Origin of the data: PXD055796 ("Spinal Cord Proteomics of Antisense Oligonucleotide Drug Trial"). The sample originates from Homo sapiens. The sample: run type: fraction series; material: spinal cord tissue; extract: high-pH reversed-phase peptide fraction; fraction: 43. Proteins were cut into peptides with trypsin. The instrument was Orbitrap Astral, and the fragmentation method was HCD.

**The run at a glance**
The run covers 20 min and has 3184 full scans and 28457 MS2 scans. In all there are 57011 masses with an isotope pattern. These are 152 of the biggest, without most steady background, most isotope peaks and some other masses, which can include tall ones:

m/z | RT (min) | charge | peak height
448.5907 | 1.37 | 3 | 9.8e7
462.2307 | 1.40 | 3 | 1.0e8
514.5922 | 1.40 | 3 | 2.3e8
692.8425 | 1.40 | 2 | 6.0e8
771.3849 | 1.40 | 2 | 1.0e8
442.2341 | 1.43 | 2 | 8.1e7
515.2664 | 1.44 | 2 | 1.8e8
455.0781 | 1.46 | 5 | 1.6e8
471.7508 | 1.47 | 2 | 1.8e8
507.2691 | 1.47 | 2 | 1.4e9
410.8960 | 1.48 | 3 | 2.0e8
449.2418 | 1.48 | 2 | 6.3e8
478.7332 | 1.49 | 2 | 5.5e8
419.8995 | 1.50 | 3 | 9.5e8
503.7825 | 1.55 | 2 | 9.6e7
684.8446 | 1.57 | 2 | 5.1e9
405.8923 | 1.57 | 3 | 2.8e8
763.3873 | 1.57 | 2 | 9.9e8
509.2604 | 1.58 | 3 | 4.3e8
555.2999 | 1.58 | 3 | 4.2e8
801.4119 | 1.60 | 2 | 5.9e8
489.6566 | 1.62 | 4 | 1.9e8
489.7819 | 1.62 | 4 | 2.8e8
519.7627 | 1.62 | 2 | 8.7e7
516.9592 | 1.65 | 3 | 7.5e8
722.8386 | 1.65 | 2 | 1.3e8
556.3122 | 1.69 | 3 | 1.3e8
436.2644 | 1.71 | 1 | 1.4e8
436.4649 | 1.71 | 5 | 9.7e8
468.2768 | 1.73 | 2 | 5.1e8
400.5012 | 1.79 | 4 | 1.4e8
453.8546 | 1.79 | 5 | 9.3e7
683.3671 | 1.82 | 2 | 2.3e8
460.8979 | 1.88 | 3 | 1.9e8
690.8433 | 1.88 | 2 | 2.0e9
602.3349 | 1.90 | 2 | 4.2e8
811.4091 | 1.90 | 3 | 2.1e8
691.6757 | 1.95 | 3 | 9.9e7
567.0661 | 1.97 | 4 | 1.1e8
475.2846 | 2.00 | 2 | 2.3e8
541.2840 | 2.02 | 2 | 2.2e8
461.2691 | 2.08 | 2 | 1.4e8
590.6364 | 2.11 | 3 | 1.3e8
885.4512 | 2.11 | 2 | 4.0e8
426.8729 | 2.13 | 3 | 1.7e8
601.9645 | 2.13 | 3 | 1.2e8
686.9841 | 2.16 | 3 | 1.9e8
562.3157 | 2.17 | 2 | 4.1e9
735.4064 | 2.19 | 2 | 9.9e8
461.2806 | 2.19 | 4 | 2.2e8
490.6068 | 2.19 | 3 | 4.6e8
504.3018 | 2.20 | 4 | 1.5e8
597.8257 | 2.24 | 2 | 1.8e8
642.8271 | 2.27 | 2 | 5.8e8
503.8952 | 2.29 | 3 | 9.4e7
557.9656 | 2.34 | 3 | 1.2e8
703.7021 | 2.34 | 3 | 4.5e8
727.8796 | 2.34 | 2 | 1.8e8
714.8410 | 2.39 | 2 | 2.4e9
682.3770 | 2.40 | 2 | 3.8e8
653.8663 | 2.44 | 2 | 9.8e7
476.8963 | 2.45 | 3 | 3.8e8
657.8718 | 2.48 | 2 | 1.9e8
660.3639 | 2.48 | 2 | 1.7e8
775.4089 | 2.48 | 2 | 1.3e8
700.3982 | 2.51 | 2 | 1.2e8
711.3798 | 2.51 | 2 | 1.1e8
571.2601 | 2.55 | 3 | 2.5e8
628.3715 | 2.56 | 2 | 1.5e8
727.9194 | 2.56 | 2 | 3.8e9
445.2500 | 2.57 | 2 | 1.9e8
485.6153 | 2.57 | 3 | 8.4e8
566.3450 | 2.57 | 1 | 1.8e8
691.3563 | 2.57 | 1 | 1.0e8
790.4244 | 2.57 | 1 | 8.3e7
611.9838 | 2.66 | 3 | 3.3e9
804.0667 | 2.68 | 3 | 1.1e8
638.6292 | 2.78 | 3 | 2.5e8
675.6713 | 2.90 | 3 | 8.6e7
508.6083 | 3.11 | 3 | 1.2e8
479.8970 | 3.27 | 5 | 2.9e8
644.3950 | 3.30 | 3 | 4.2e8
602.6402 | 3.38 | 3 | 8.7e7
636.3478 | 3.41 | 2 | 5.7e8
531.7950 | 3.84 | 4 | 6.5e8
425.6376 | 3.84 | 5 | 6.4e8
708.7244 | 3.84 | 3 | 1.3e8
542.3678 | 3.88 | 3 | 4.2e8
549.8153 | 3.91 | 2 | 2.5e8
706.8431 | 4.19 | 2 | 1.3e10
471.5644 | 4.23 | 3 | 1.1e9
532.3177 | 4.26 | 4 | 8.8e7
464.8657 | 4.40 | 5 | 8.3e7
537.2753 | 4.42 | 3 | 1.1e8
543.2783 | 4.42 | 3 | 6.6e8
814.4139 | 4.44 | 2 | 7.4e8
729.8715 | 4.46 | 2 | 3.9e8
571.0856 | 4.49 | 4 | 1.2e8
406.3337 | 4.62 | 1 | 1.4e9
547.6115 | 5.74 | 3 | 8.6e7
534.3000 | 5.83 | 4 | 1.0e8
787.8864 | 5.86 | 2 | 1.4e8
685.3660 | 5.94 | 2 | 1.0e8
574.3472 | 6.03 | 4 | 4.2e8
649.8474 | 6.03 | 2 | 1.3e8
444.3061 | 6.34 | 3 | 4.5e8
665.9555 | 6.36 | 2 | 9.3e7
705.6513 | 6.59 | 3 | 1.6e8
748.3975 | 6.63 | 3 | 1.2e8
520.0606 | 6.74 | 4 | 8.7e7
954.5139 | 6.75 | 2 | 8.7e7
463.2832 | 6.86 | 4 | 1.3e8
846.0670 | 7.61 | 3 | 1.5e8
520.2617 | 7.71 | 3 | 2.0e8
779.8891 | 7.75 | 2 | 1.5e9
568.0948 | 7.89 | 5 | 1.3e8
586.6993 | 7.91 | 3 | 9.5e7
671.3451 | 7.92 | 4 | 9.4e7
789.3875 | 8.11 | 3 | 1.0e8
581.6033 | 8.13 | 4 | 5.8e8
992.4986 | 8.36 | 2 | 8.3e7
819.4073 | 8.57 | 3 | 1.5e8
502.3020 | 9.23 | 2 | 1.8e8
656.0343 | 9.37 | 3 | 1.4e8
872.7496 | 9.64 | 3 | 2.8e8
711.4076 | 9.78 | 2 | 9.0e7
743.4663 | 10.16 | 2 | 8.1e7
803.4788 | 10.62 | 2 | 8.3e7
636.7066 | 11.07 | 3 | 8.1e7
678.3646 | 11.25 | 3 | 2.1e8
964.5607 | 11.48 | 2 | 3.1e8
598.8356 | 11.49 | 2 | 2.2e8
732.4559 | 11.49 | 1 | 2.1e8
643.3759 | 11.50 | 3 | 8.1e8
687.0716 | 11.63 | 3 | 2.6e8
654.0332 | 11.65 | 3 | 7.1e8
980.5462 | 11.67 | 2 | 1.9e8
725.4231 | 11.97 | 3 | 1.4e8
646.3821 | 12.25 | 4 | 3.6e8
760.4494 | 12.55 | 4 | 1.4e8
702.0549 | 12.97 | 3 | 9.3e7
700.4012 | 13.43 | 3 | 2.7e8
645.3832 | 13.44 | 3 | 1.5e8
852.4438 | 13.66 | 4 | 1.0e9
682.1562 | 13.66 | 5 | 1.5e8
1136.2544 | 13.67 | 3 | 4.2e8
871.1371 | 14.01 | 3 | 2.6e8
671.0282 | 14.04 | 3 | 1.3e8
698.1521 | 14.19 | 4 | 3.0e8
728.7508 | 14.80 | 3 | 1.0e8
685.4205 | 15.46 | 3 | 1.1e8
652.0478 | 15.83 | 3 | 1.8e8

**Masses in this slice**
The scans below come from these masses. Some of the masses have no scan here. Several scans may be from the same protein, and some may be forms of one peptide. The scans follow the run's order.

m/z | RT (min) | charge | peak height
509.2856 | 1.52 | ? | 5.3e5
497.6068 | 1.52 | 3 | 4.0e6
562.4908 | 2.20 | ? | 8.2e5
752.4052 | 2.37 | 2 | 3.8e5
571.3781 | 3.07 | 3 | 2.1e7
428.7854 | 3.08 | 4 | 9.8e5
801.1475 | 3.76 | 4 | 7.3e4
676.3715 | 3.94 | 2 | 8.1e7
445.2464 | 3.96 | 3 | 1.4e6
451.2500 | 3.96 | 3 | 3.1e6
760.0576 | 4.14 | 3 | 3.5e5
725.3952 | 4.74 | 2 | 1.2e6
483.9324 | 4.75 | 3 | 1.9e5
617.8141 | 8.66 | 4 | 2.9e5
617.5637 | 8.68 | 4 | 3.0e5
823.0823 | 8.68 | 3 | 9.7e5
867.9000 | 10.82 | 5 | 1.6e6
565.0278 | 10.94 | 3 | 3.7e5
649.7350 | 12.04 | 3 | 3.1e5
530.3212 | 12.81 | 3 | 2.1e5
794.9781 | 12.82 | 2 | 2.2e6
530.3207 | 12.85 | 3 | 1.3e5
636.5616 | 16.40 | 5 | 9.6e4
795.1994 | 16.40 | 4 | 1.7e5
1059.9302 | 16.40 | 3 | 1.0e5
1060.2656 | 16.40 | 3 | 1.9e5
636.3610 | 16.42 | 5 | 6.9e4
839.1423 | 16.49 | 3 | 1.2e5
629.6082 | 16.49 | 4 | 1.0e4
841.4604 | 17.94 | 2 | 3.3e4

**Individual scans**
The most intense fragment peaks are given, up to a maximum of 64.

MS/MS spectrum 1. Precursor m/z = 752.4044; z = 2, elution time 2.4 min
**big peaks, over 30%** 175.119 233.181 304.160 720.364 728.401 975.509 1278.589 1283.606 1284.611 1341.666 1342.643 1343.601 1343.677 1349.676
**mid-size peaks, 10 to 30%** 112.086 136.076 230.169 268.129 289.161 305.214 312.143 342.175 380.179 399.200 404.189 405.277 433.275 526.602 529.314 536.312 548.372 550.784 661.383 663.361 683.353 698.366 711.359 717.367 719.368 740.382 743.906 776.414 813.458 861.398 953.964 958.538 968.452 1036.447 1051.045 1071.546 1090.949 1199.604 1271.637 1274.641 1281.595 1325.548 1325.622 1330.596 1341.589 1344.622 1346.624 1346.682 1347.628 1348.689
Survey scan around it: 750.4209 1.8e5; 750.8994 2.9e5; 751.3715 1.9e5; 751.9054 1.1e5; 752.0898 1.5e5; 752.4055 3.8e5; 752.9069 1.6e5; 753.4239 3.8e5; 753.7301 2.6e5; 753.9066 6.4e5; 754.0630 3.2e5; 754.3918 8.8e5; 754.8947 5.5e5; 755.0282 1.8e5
Proposed peptide: [+304.2071]-QVEN[+0.9840]AGAIGPSR (0.35); alternatively other (0.65)
Assignments: 728.40: y8, 175.12: y1, 975.51: b7, 1071.55: y11, 399.20: y4-NH3, 305.21: tag ion, 342.18: y3-NH3, 112.09: immonium R-NH3, 776.41: b4, 433.28: b1, 743.91: prec-NH3²⁺, 661.38: b3, 405.28: a1, 529.31: y5

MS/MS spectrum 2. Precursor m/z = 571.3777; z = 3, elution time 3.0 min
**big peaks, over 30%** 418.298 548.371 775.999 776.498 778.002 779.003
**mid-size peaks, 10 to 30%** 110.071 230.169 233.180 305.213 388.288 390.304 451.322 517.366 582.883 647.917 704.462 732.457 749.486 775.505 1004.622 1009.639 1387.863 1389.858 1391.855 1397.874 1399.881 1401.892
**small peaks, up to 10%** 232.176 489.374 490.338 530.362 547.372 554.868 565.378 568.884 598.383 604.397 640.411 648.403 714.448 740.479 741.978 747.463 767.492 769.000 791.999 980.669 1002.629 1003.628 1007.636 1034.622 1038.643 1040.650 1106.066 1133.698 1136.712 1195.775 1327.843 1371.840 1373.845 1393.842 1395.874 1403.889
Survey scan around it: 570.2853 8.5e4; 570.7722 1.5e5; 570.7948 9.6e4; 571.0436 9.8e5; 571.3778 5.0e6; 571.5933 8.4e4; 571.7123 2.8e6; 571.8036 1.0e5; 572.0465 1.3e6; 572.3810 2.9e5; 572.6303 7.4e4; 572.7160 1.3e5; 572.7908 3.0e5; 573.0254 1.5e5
Proposed peptide: [+304.2071]-LVSQK[+304.2071]PK[+304.2071] (0.99)
Assignments: 548.37: y2, 418.30: b1, 305.21: tag ion, 517.37: b2, 647.92: y6²⁺, 582.88: b5²⁺, 451.32: y1, 390.30: a1, 704.46: a4, 732.46: b4, 598.38: y5²⁺, 1195.78: y5, 747.46: int(VSQK[+304.2071]), 648.40: int(SQK[+304.2071]), 604.40: b3, 980.67: y3, 714.45: b4-H2O, 530.36: y2-H2O, 565.38: prec-H2O³⁺, 489.37: a2, 554.87: y4²⁺

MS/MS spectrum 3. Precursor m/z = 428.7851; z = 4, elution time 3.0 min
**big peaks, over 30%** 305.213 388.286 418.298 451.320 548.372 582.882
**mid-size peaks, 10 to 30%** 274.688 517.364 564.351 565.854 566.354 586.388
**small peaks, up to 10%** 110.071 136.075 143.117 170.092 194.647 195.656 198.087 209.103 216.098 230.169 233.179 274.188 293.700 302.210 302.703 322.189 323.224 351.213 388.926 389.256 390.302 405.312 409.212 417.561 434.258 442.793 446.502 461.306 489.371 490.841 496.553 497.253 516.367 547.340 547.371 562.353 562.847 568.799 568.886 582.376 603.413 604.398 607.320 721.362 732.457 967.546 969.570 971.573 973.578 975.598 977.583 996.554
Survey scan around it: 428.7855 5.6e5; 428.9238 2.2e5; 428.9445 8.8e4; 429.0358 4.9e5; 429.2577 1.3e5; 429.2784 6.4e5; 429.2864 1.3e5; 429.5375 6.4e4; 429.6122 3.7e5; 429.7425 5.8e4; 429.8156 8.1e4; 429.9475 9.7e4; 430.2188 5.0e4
Same neutral mass as scan 2, at another charge and at about the same time. The peaks in common include that scan's b1, b2, b3, b4, b5²⁺, y1 and y2.
Proposed peptide: [+304.2071]-LVSQK[+304.2071]PK[+304.2071] (0.98)
Assignments: 548.37: y2, 582.88: b5²⁺, 418.30: b1, 305.21: tag ion, 451.32: y1, 517.36: b2, 586.39: b3-H2O, 274.69: y2²⁺, 490.84: y3²⁺, 604.40: b3, 390.30: a1, 732.46: b4, 216.10: int(SQ), 198.09: int(SQ-H2O), 489.37: a2

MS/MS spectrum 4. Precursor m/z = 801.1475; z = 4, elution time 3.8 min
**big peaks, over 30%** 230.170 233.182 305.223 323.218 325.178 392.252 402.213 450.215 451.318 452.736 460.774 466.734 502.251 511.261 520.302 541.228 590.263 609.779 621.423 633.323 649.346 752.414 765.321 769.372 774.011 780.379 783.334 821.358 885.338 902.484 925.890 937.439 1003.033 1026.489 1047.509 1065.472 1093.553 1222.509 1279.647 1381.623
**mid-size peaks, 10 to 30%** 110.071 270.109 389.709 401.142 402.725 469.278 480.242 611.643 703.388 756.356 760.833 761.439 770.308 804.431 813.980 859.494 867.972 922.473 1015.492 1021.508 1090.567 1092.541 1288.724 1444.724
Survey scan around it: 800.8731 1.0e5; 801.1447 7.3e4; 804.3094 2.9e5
Proposed peptide: [+304.2071]-SQEATEAAPSC[+57.0215]VGDM[+15.9949]ADTPRDAGLK[+304.2071] (0.90)
Assignments: 451.32: y1, 649.35: b3, 621.42: y3, 520.30: b2, 937.44: y24³⁺, 1021.51: b7, 1092.54: b8

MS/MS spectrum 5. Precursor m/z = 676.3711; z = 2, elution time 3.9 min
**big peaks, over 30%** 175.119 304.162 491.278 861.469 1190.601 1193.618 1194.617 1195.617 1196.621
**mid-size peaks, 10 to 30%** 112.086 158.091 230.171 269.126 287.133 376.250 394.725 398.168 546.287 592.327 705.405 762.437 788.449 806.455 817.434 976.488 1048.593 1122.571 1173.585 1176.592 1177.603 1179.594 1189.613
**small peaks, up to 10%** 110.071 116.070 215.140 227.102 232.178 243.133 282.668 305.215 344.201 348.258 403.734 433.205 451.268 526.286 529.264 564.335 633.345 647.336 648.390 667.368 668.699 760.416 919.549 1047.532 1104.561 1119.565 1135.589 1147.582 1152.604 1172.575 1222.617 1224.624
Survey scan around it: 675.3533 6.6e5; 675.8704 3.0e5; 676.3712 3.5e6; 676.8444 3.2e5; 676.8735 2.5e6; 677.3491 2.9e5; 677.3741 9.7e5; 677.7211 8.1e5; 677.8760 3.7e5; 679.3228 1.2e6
Proposed peptide: [+304.2071]-ADTLTLEER (0.99)
Assignments: 175.12: y1, 861.47: y7, 304.16: y2, 491.28: b2, 592.33: b3, 806.46: b5, 788.45: b5-H2O, 376.25: b1, 705.41: b4, 112.09: immonium R-NH3, 976.49: y8, 1048.59: b7, 546.29: y4, 158.09: y1-NH3, 287.13: y2-NH3, 305.22: tag ion, 760.42: y6, 919.55: b6, 348.26: a1, 667.37: prec-H2O²⁺, 564.34: a3, 215.14: int(TL), 529.26: y4-NH3, 433.21: y3, 647.34: y5, 243.13: int(LE)

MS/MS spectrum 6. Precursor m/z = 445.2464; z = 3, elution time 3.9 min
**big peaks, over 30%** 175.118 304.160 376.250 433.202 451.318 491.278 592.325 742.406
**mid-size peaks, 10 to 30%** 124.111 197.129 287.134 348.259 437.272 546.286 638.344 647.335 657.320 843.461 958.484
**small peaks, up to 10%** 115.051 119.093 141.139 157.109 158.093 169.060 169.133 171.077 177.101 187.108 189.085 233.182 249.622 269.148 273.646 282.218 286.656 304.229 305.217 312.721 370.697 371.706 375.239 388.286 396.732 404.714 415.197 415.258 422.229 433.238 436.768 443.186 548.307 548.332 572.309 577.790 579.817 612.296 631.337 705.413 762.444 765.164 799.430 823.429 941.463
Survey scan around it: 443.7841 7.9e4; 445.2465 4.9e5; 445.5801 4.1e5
Compared with scan 5, the neutral mass is about 18.01 Da lighter. Recurring here: that scan's b1, b2, b3, b4, y1, y2, y3 and y4. Moved by the same mass: that scan's y6 to 742.41, y7 to 843.46, y8 to 958.48.
Proposed peptide: [+304.2071]-ADTLT[-18.0106]LEER (0.85); alternatively other (0.15)
Assignments: 491.28: b2, 304.16: y2, 742.41: y6, 376.25: b1, 175.12: y1, 433.20: y3, 592.33: b3, 843.46: y7, 546.29: y4, 348.26: a1, 958.48: y8, 287.13: y2-NH3, 197.13: int(LT[-18.0106]), 705.41: b4, 612.30: y5-NH3, 158.09: y1-NH3, 371.71: y6²⁺, 169.13: int(LT[-18.0106]-CO), 415.20: y3-H2O, 941.46: y8-NH3, 157.11: y1-H2O, 422.23: y7²⁺, 273.65: y4²⁺

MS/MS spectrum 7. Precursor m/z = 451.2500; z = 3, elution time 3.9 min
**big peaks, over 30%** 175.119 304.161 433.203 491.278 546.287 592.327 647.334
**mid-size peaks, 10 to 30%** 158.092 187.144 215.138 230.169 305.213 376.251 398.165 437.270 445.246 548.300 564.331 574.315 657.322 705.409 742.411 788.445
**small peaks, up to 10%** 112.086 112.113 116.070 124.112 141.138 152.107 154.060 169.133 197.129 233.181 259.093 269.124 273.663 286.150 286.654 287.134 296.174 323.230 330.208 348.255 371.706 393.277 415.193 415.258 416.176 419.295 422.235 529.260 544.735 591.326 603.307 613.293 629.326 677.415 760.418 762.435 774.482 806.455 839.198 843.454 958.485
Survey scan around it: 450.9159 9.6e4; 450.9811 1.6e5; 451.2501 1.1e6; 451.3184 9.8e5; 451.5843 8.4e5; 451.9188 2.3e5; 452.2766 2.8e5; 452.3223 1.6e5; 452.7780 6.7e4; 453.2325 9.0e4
Same neutral mass as scan 5, in a different charge state and at about the same time. The peaks in common include scan 5's b4, b5, y1, y2, y3, y4, y5 and y6.
Proposed peptide: [+304.2071]-ADTLTLEER (0.99)
Assignments: 491.28: b2, 647.33: y5, 592.33: b3, 304.16: y2, 546.29: y4, 433.20: y3, 175.12: y1, 574.32: b3-H2O, 187.14: int(TL-CO), 376.25: b1, 705.41: b4, 158.09: y1-NH3, 564.33: a3, 742.41: y6-H2O, 788.45: b5-H2O, 305.21: tag ion, 215.14: int(TL), 445.25: prec-H2O³⁺, 415.19: y3-H2O, 287.13: y2-NH3, 629.33: y5-H2O, 348.26: a1, 677.42: a4, 806.46: b5, 958.49: y8-H2O, 112.09: immonium R-NH3, 371.71: y6-H2O²⁺, 760.42: y6, 286.15: y2-H2O, 416.18: y3-NH3, 197.13: int(TL-H2O), 529.26: y4-NH3, 422.24: y7-H2O²⁺, 843.45: y7-H2O, 259.09: int(EE)

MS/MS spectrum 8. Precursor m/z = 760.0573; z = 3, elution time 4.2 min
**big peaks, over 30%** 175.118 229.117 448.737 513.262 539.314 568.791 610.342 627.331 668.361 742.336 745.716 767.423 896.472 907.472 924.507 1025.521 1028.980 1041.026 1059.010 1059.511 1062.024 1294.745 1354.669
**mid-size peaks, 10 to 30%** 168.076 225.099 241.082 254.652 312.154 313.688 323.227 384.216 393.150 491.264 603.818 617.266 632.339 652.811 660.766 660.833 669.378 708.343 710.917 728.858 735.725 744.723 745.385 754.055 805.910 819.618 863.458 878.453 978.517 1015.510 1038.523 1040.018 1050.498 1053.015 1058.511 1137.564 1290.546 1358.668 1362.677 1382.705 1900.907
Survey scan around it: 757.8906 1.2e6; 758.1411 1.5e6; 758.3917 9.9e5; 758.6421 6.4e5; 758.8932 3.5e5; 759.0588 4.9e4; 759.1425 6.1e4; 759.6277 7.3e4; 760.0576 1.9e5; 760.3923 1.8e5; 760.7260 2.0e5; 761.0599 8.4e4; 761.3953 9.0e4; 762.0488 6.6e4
Proposed peptide: [+304.2071]-SFEVEEVETPNSTPPRR (0.99)
Assignments: 1025.52: b6, 175.12: y1, 627.33: y11²⁺, 924.51: y8, 767.42: b4, 896.47: b5, 539.31: b2, 668.36: b3, 907.47: y8-NH3, 1354.67: b9, 568.79: y10-H2O²⁺, 1137.56: y10-NH3, 754.06: prec-H2O³⁺, 254.65: y4-NH3²⁺, 805.91: y14²⁺, 878.45: b5-H2O, 313.69: y5²⁺, 1382.71: y12

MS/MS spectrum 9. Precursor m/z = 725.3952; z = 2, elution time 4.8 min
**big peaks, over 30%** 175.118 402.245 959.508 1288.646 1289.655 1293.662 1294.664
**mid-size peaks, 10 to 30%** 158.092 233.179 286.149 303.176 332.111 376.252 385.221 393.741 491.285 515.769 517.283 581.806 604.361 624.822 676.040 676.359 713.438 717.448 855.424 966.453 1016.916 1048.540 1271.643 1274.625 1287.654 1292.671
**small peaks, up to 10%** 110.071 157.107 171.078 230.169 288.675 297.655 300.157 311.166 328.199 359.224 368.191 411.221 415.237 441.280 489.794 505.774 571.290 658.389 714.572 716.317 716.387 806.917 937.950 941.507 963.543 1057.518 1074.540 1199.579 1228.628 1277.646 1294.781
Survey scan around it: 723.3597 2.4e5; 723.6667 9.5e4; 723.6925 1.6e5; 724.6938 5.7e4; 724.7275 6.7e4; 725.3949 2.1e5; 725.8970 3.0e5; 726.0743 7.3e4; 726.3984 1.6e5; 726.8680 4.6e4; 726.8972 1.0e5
Proposed peptide: [+304.2071]-ADLISEDVQR (0.99)
Assignments: 402.25: y3, 175.12: y1, 959.51: y8, 1048.54: b7, 604.36: b3, 376.25: b1, 158.09: y1-NH3, 303.18: y2, 286.15: y2-NH3, 717.45: b4, 385.22: y3-NH3, 1057.52: y9-NH3, 1074.54: y9, 941.51: y8-H2O, 716.39: prec-H2O²⁺, 157.11: y1-H2O, 716.32: y6-NH3

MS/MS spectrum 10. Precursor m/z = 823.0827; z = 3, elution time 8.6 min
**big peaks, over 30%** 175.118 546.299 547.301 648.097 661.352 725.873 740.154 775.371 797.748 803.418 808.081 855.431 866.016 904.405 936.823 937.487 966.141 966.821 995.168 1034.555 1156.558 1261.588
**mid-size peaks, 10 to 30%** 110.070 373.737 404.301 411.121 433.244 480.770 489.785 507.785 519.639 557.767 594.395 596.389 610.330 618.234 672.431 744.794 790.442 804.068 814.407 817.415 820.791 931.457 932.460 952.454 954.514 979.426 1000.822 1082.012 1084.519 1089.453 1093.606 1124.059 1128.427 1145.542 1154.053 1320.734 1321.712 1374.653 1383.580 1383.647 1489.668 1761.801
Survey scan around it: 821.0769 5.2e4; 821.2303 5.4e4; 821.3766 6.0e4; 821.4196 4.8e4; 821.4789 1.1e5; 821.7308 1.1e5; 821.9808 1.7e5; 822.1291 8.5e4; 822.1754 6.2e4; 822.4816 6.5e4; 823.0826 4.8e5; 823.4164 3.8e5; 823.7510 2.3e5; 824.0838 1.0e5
Proposed peptide: [+304.2071]-REFQLDLDEIENDNGTVR (0.99)
Assignments: 547.30: b6²⁺, 725.87: b9²⁺, 546.30: y5, 175.12: y1, 775.37: y7, 904.41: y8, 661.35: b8²⁺, 1261.59: y11, 952.45: b13-H2O²⁺, 1093.61: b6, 1374.65: y12, 489.79: b5²⁺, 433.24: b4²⁺, 1321.71: b8, 817.42: prec-NH3³⁺, 1489.67: y13

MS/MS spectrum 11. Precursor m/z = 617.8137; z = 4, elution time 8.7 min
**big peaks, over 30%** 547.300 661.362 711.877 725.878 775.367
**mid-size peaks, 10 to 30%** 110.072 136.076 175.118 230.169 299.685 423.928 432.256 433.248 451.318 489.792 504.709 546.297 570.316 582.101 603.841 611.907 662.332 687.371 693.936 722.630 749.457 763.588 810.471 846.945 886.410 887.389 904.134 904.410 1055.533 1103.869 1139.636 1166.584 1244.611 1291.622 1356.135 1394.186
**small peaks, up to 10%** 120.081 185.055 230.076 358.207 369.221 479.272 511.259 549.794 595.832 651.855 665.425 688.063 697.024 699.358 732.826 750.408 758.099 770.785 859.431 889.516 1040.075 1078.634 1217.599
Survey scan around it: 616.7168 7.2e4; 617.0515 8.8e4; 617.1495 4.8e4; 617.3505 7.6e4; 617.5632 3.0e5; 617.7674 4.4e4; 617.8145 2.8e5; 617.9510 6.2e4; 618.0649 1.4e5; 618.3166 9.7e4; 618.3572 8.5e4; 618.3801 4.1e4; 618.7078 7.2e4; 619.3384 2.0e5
Proposed peptide: [+304.2071]-REFQLDLDEIENDNGTVR selected as M+1 (0.99)
Assignments: 725.88: b9²⁺, 661.36: b8²⁺, 547.30: b6²⁺, 775.37: y7, 175.12: y1, 904.41: y8, 603.84: b7²⁺, 433.25: b4²⁺, 546.30: y5, 846.95: b11²⁺, 887.39: y8-NH3, 886.41: y8-H2O, 432.26: y4, 489.79: b5²⁺, 230.08: int(ND), 120.08: immonium F, 358.21: y3-NH3, 369.22: b3²⁺

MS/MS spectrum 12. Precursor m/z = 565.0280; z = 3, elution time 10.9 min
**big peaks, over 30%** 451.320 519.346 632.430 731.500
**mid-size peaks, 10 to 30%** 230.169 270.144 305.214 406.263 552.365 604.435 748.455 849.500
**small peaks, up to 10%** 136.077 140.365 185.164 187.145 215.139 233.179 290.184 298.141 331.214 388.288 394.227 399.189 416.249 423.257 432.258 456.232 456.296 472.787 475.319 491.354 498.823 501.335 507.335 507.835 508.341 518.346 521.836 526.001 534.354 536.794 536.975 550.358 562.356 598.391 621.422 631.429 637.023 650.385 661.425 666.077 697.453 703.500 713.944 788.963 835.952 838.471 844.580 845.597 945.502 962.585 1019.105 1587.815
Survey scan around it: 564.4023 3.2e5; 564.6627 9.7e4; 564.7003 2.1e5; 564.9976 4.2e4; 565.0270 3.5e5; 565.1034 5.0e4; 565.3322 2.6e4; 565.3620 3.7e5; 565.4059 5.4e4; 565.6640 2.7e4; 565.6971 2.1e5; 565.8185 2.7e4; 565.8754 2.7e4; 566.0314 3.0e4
Proposed peptide: [+304.2071]-TLIVLTN[-17.0265]VTK[+304.2071] (0.75); alternatively other (0.25)
Assignments: 632.43: b3, 519.35: b2, 731.50: b4, 451.32: y1, 406.26: b1, 748.46: y4, 305.21: tag ion, 849.50: y5, 552.37: y2, 604.44: a3, 501.34: b2-H2O, 962.59: y6, 534.35: y2-H2O, 215.14: int(LT), 844.58: b5, 491.35: a2, 399.19: int(TN[-17.0265]VT), 298.14: int(TN[-17.0265]V), 187.15: int(LT-CO), 472.79: y6-H2O²⁺, 703.50: a4, 416.25: y5-H2O²⁺

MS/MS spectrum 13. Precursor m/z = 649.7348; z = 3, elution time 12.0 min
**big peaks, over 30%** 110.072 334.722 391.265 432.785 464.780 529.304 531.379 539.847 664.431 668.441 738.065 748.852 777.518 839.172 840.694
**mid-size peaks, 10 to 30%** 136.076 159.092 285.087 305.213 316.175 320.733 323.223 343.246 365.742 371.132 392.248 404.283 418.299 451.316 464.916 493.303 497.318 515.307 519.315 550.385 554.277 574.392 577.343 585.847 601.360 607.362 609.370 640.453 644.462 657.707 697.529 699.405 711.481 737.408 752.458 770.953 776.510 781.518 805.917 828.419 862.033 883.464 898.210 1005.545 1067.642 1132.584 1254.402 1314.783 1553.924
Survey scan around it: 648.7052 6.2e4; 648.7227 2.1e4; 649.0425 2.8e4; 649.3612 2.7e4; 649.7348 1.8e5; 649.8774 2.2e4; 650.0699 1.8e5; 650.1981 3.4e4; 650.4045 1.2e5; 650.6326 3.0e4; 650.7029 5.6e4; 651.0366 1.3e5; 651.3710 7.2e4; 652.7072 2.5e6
Proposed peptide: [+304.2071]-LLHLM[+15.9949]EILNVK[+304.2071] (0.99)
Assignments: 529.30: b6²⁺, 664.43: y3, 334.72: b3²⁺, 110.07: immonium H, 464.78: b5²⁺, 391.27: b4²⁺, 668.44: b3, 777.52: y4, 531.38: b2, 451.32: y1, 585.85: b7²⁺, 699.41: b9²⁺, 550.39: y2, 781.52: b4, 418.30: b1, 305.21: tag ion, 640.45: a3

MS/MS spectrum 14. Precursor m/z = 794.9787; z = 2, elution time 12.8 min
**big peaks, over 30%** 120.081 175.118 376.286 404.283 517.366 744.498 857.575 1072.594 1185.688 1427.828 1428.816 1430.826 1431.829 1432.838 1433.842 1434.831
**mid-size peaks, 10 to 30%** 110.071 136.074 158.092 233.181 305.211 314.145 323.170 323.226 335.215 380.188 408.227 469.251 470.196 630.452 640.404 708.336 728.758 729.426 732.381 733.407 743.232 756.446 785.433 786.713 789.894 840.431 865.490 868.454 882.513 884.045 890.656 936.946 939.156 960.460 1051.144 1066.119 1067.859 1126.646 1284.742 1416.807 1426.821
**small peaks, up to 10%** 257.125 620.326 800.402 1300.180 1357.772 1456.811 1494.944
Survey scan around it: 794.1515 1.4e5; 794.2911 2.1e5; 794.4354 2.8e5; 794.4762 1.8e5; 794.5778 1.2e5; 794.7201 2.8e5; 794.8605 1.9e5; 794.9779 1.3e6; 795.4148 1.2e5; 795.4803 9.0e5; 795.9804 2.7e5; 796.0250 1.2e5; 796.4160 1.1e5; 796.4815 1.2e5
Proposed peptide: [+304.2071]-VLLNIGQQMLR (0.99)
Assignments: 404.28: b1, 1185.69: y10, 517.37: b2, 1072.59: y9, 175.12: y1, 376.29: a1, 744.50: b4, 857.58: b5, 158.09: y1-NH3, 314.15: int(GQQ), 1284.74: b9-NH3, 630.45: b3, 732.38: y6

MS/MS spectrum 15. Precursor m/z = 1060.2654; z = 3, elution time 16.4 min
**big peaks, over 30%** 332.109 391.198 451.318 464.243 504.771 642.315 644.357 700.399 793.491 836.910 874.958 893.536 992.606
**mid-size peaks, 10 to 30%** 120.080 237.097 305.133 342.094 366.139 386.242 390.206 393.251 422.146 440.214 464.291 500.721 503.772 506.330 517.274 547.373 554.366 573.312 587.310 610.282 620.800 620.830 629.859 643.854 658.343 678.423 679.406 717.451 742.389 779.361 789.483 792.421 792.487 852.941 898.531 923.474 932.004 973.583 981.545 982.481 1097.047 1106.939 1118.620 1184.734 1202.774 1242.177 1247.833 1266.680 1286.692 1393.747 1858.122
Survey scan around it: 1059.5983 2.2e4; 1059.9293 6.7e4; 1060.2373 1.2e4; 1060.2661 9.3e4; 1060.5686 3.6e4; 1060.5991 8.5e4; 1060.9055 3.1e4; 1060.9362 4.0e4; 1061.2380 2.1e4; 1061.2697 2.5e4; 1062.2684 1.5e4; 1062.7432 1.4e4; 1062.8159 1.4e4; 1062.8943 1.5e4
Proposed peptide: [+304.2071]-ESHPATVFILFSDLNPLVTLGGNK[+304.2071] selected as M+1 (0.90)
Assignments: 504.77: b7-H2O²⁺, 644.36: b9²⁺ iso1, 893.54: y6, 700.40: b10²⁺, 874.96: b13²⁺, 451.32: y1, 992.61: y7, 793.49: y5 iso1, 464.24: b6²⁺, 587.31: b8²⁺, 792.49: y5, 643.85: b9²⁺, 1184.73: y9-H2O, 120.08: immonium F, 679.41: y4, 440.21: int(DLNP), 658.34: b3, 1286.69: b9

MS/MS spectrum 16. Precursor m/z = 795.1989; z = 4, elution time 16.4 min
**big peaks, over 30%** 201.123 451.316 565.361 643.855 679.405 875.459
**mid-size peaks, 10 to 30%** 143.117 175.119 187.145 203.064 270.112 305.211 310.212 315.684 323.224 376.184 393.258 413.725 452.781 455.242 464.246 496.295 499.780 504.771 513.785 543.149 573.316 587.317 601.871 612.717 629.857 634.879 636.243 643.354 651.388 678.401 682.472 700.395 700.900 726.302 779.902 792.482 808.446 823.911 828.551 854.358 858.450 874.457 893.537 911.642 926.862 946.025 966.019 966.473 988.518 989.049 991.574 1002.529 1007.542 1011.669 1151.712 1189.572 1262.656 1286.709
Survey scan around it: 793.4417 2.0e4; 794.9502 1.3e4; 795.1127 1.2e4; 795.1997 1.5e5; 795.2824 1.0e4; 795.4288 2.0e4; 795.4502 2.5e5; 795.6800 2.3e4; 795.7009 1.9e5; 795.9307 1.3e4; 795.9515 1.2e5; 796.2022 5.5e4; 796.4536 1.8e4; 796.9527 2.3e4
Proposed peptide: [+304.2071]-ESHPATVFILFSDLNPLVTLGGNK[+304.2071] (0.99)
Assignments: 643.86: b9²⁺, 679.41: y4, 451.32: y1, 565.36: y2, 893.54: y6, 504.77: b7-H2O²⁺, 587.32: b8²⁺, 455.24: b6-H2O²⁺, 601.87: y9²⁺, 988.52: b15²⁺, 305.21: tag ion, 464.25: b6²⁺, 513.79: b7²⁺, 310.21: int(PLV), 792.48: y5, 1286.71: b9, 700.90: b10²⁺ iso1, 700.40: b10²⁺, 808.45: b12-H2O²⁺, 413.73: b5²⁺

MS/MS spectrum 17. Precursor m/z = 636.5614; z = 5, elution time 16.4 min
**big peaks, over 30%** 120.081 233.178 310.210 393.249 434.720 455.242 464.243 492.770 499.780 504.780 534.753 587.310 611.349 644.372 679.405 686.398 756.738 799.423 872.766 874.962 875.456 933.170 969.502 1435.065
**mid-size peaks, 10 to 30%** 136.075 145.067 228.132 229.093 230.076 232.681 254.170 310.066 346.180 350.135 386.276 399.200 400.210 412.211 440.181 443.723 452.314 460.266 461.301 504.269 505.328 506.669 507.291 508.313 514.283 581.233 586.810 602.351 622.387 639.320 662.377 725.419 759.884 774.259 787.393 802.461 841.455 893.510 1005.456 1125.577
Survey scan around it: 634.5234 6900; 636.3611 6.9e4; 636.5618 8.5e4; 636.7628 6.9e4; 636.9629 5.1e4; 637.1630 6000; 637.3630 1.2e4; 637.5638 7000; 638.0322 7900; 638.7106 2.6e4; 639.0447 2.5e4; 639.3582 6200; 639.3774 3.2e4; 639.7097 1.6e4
Proposed peptide: [+304.2071]-ESHPATVFILFSDLNPLVTLGGNK[+304.2071] selected as M+1 (0.60); alternatively other (0.40)
Assignments: 455.24: b6-H2O²⁺, 587.31: b8²⁺, 875.46: b13²⁺ iso1, 120.08: immonium F, 310.21: int(PLV), 874.96: b13²⁺, 679.41: y4, 504.78: b7-H2O²⁺, 464.24: b6²⁺, 662.38: y4-NH3, 350.14: int(FSD), 229.09: int(GGN), 228.13: int(LGG), 622.39: y3

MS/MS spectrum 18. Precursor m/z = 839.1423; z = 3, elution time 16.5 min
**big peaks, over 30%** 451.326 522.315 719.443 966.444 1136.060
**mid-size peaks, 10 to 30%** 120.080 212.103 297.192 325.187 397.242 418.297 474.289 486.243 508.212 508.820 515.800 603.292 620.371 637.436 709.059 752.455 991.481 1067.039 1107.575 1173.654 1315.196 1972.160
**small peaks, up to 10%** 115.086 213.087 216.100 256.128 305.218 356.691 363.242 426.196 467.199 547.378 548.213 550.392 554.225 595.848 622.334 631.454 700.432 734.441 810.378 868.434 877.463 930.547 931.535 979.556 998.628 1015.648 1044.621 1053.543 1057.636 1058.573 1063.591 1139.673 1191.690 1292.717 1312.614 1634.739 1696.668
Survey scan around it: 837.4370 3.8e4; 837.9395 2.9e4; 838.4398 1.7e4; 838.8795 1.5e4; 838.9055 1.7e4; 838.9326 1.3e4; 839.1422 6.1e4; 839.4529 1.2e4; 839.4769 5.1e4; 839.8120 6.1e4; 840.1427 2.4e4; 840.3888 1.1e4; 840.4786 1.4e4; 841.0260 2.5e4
Proposed peptide: [+304.2071]-LMAVPNLFMLETVDSVK[+304.2071] (0.90)
Assignments: 719.44: b4, 451.33: y1, 325.19: int(PNL), 120.08: immonium F, 752.46: y4, 620.37: b3, 418.30: b1, 1173.65: b8-NH3, 637.44: y3, 1063.59: y7-H2O, 550.39: y2, 930.55: b6, 305.22: tag ion, 734.44: y4-H2O

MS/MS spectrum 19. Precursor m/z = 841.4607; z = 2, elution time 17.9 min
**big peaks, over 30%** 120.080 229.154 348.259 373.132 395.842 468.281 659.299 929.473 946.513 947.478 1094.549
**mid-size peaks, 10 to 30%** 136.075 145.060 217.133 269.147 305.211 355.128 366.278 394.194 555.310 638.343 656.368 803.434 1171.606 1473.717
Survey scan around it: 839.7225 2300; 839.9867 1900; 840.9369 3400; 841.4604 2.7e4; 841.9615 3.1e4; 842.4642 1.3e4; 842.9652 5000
Proposed peptide: [+304.2071]-YSTFSGFLVFPL (0.90)
Assignments: 1094.55: b7, 120.08: immonium F, 229.15: y2, 947.48: b6, 929.47: b6-H2O, 468.28: b1, 638.34: b3-H2O, 555.31: b2, 656.37: b3, 136.08: immonium Y, 145.06: int(SG), 803.43: b4

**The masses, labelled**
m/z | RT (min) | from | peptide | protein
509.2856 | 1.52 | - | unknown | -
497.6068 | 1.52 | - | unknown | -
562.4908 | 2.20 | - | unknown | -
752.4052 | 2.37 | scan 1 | [+304.2071]-QVEN[+0.9840]AGAIGPSR (only a guess) | SEPTIN9, if the peptide is right
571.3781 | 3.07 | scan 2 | [+304.2071]-LVSQK[+304.2071]PK[+304.2071] | PRKCSH
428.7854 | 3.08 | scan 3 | [+304.2071]-LVSQK[+304.2071]PK[+304.2071] | PRKCSH
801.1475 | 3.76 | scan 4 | [+304.2071]-SQEATEAAPSC[+57.0215]VGDM[+15.9949]ADTPRDAGLK[+304.2071] | SEPTIN9
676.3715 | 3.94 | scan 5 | [+304.2071]-ADTLTLEER | SEPTIN9
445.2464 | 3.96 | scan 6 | [+304.2071]-ADTLT[-18.0106]LEER | SEPTIN9
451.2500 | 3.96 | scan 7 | [+304.2071]-ADTLTLEER | SEPTIN9
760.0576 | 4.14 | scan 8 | [+304.2071]-SFEVEEVETPNSTPPRR | SEPTIN9
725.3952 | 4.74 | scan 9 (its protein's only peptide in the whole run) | [+304.2071]-ADLISEDVQR | ARHGEF1 (rests on one peptide)
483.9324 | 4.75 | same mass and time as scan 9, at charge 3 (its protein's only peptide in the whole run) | [+304.2071]-ADLISEDVQR | ARHGEF1 (rests on one peptide)
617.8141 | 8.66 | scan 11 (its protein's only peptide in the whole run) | [+304.2071]-REFQLDLDEIENDNGTVR selected as M+1 | CKAP5 (rests on one peptide)
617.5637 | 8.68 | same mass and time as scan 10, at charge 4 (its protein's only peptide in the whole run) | [+304.2071]-REFQLDLDEIENDNGTVR | CKAP5 (rests on one peptide)
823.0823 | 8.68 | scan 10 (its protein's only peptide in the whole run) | [+304.2071]-REFQLDLDEIENDNGTVR | CKAP5 (rests on one peptide)
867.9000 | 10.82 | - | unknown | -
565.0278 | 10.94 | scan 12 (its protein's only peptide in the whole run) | [+304.2071]-TLIVLTN[-17.0265]VTK[+304.2071] (uncertain) | MOSPD2, if the peptide is right (rests on one peptide)
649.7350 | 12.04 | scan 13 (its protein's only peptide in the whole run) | [+304.2071]-LLHLM[+15.9949]EILNVK[+304.2071] | IMPACT (rests on one peptide)
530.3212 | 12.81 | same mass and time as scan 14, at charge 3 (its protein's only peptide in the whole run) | [+304.2071]-VLLNIGQQMLR | SLC7A1 (rests on one peptide)
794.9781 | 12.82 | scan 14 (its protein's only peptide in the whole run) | [+304.2071]-VLLNIGQQMLR | SLC7A1 (rests on one peptide)
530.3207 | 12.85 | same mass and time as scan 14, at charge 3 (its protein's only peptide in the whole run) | [+304.2071]-VLLNIGQQMLR | SLC7A1 (rests on one peptide)
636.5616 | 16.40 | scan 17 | [+304.2071]-ESHPATVFILFSDLNPLVTLGGNK[+304.2071] selected as M+1 (uncertain) | NUDT12, if the peptide is right
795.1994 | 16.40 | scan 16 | [+304.2071]-ESHPATVFILFSDLNPLVTLGGNK[+304.2071] | NUDT12
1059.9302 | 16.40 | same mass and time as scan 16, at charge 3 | [+304.2071]-ESHPATVFILFSDLNPLVTLGGNK[+304.2071] | NUDT12
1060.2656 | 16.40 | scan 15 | [+304.2071]-ESHPATVFILFSDLNPLVTLGGNK[+304.2071] selected as M+1 | NUDT12
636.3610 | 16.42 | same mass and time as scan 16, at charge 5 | [+304.2071]-ESHPATVFILFSDLNPLVTLGGNK[+304.2071] | NUDT12
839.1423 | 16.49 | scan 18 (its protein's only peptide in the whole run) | [+304.2071]-LMAVPNLFMLETVDSVK[+304.2071] | PLPBP (rests on one peptide)
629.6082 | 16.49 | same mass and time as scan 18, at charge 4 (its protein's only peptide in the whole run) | [+304.2071]-LMAVPNLFMLETVDSVK[+304.2071] | PLPBP (rests on one peptide)
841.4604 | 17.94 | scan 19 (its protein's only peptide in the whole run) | [+304.2071]-YSTFSGFLVFPL | CBLN1 (or a close relative) (rests on one peptide)

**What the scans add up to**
- Scans 4, 5, 6, 7 and 8: 3 peptides of Septin-9 (SEPTIN9, Q9UHD8). These scans cover residues 30-46, 238-262 and 446-454 of its 586 residues. Scan 1 may belong here too.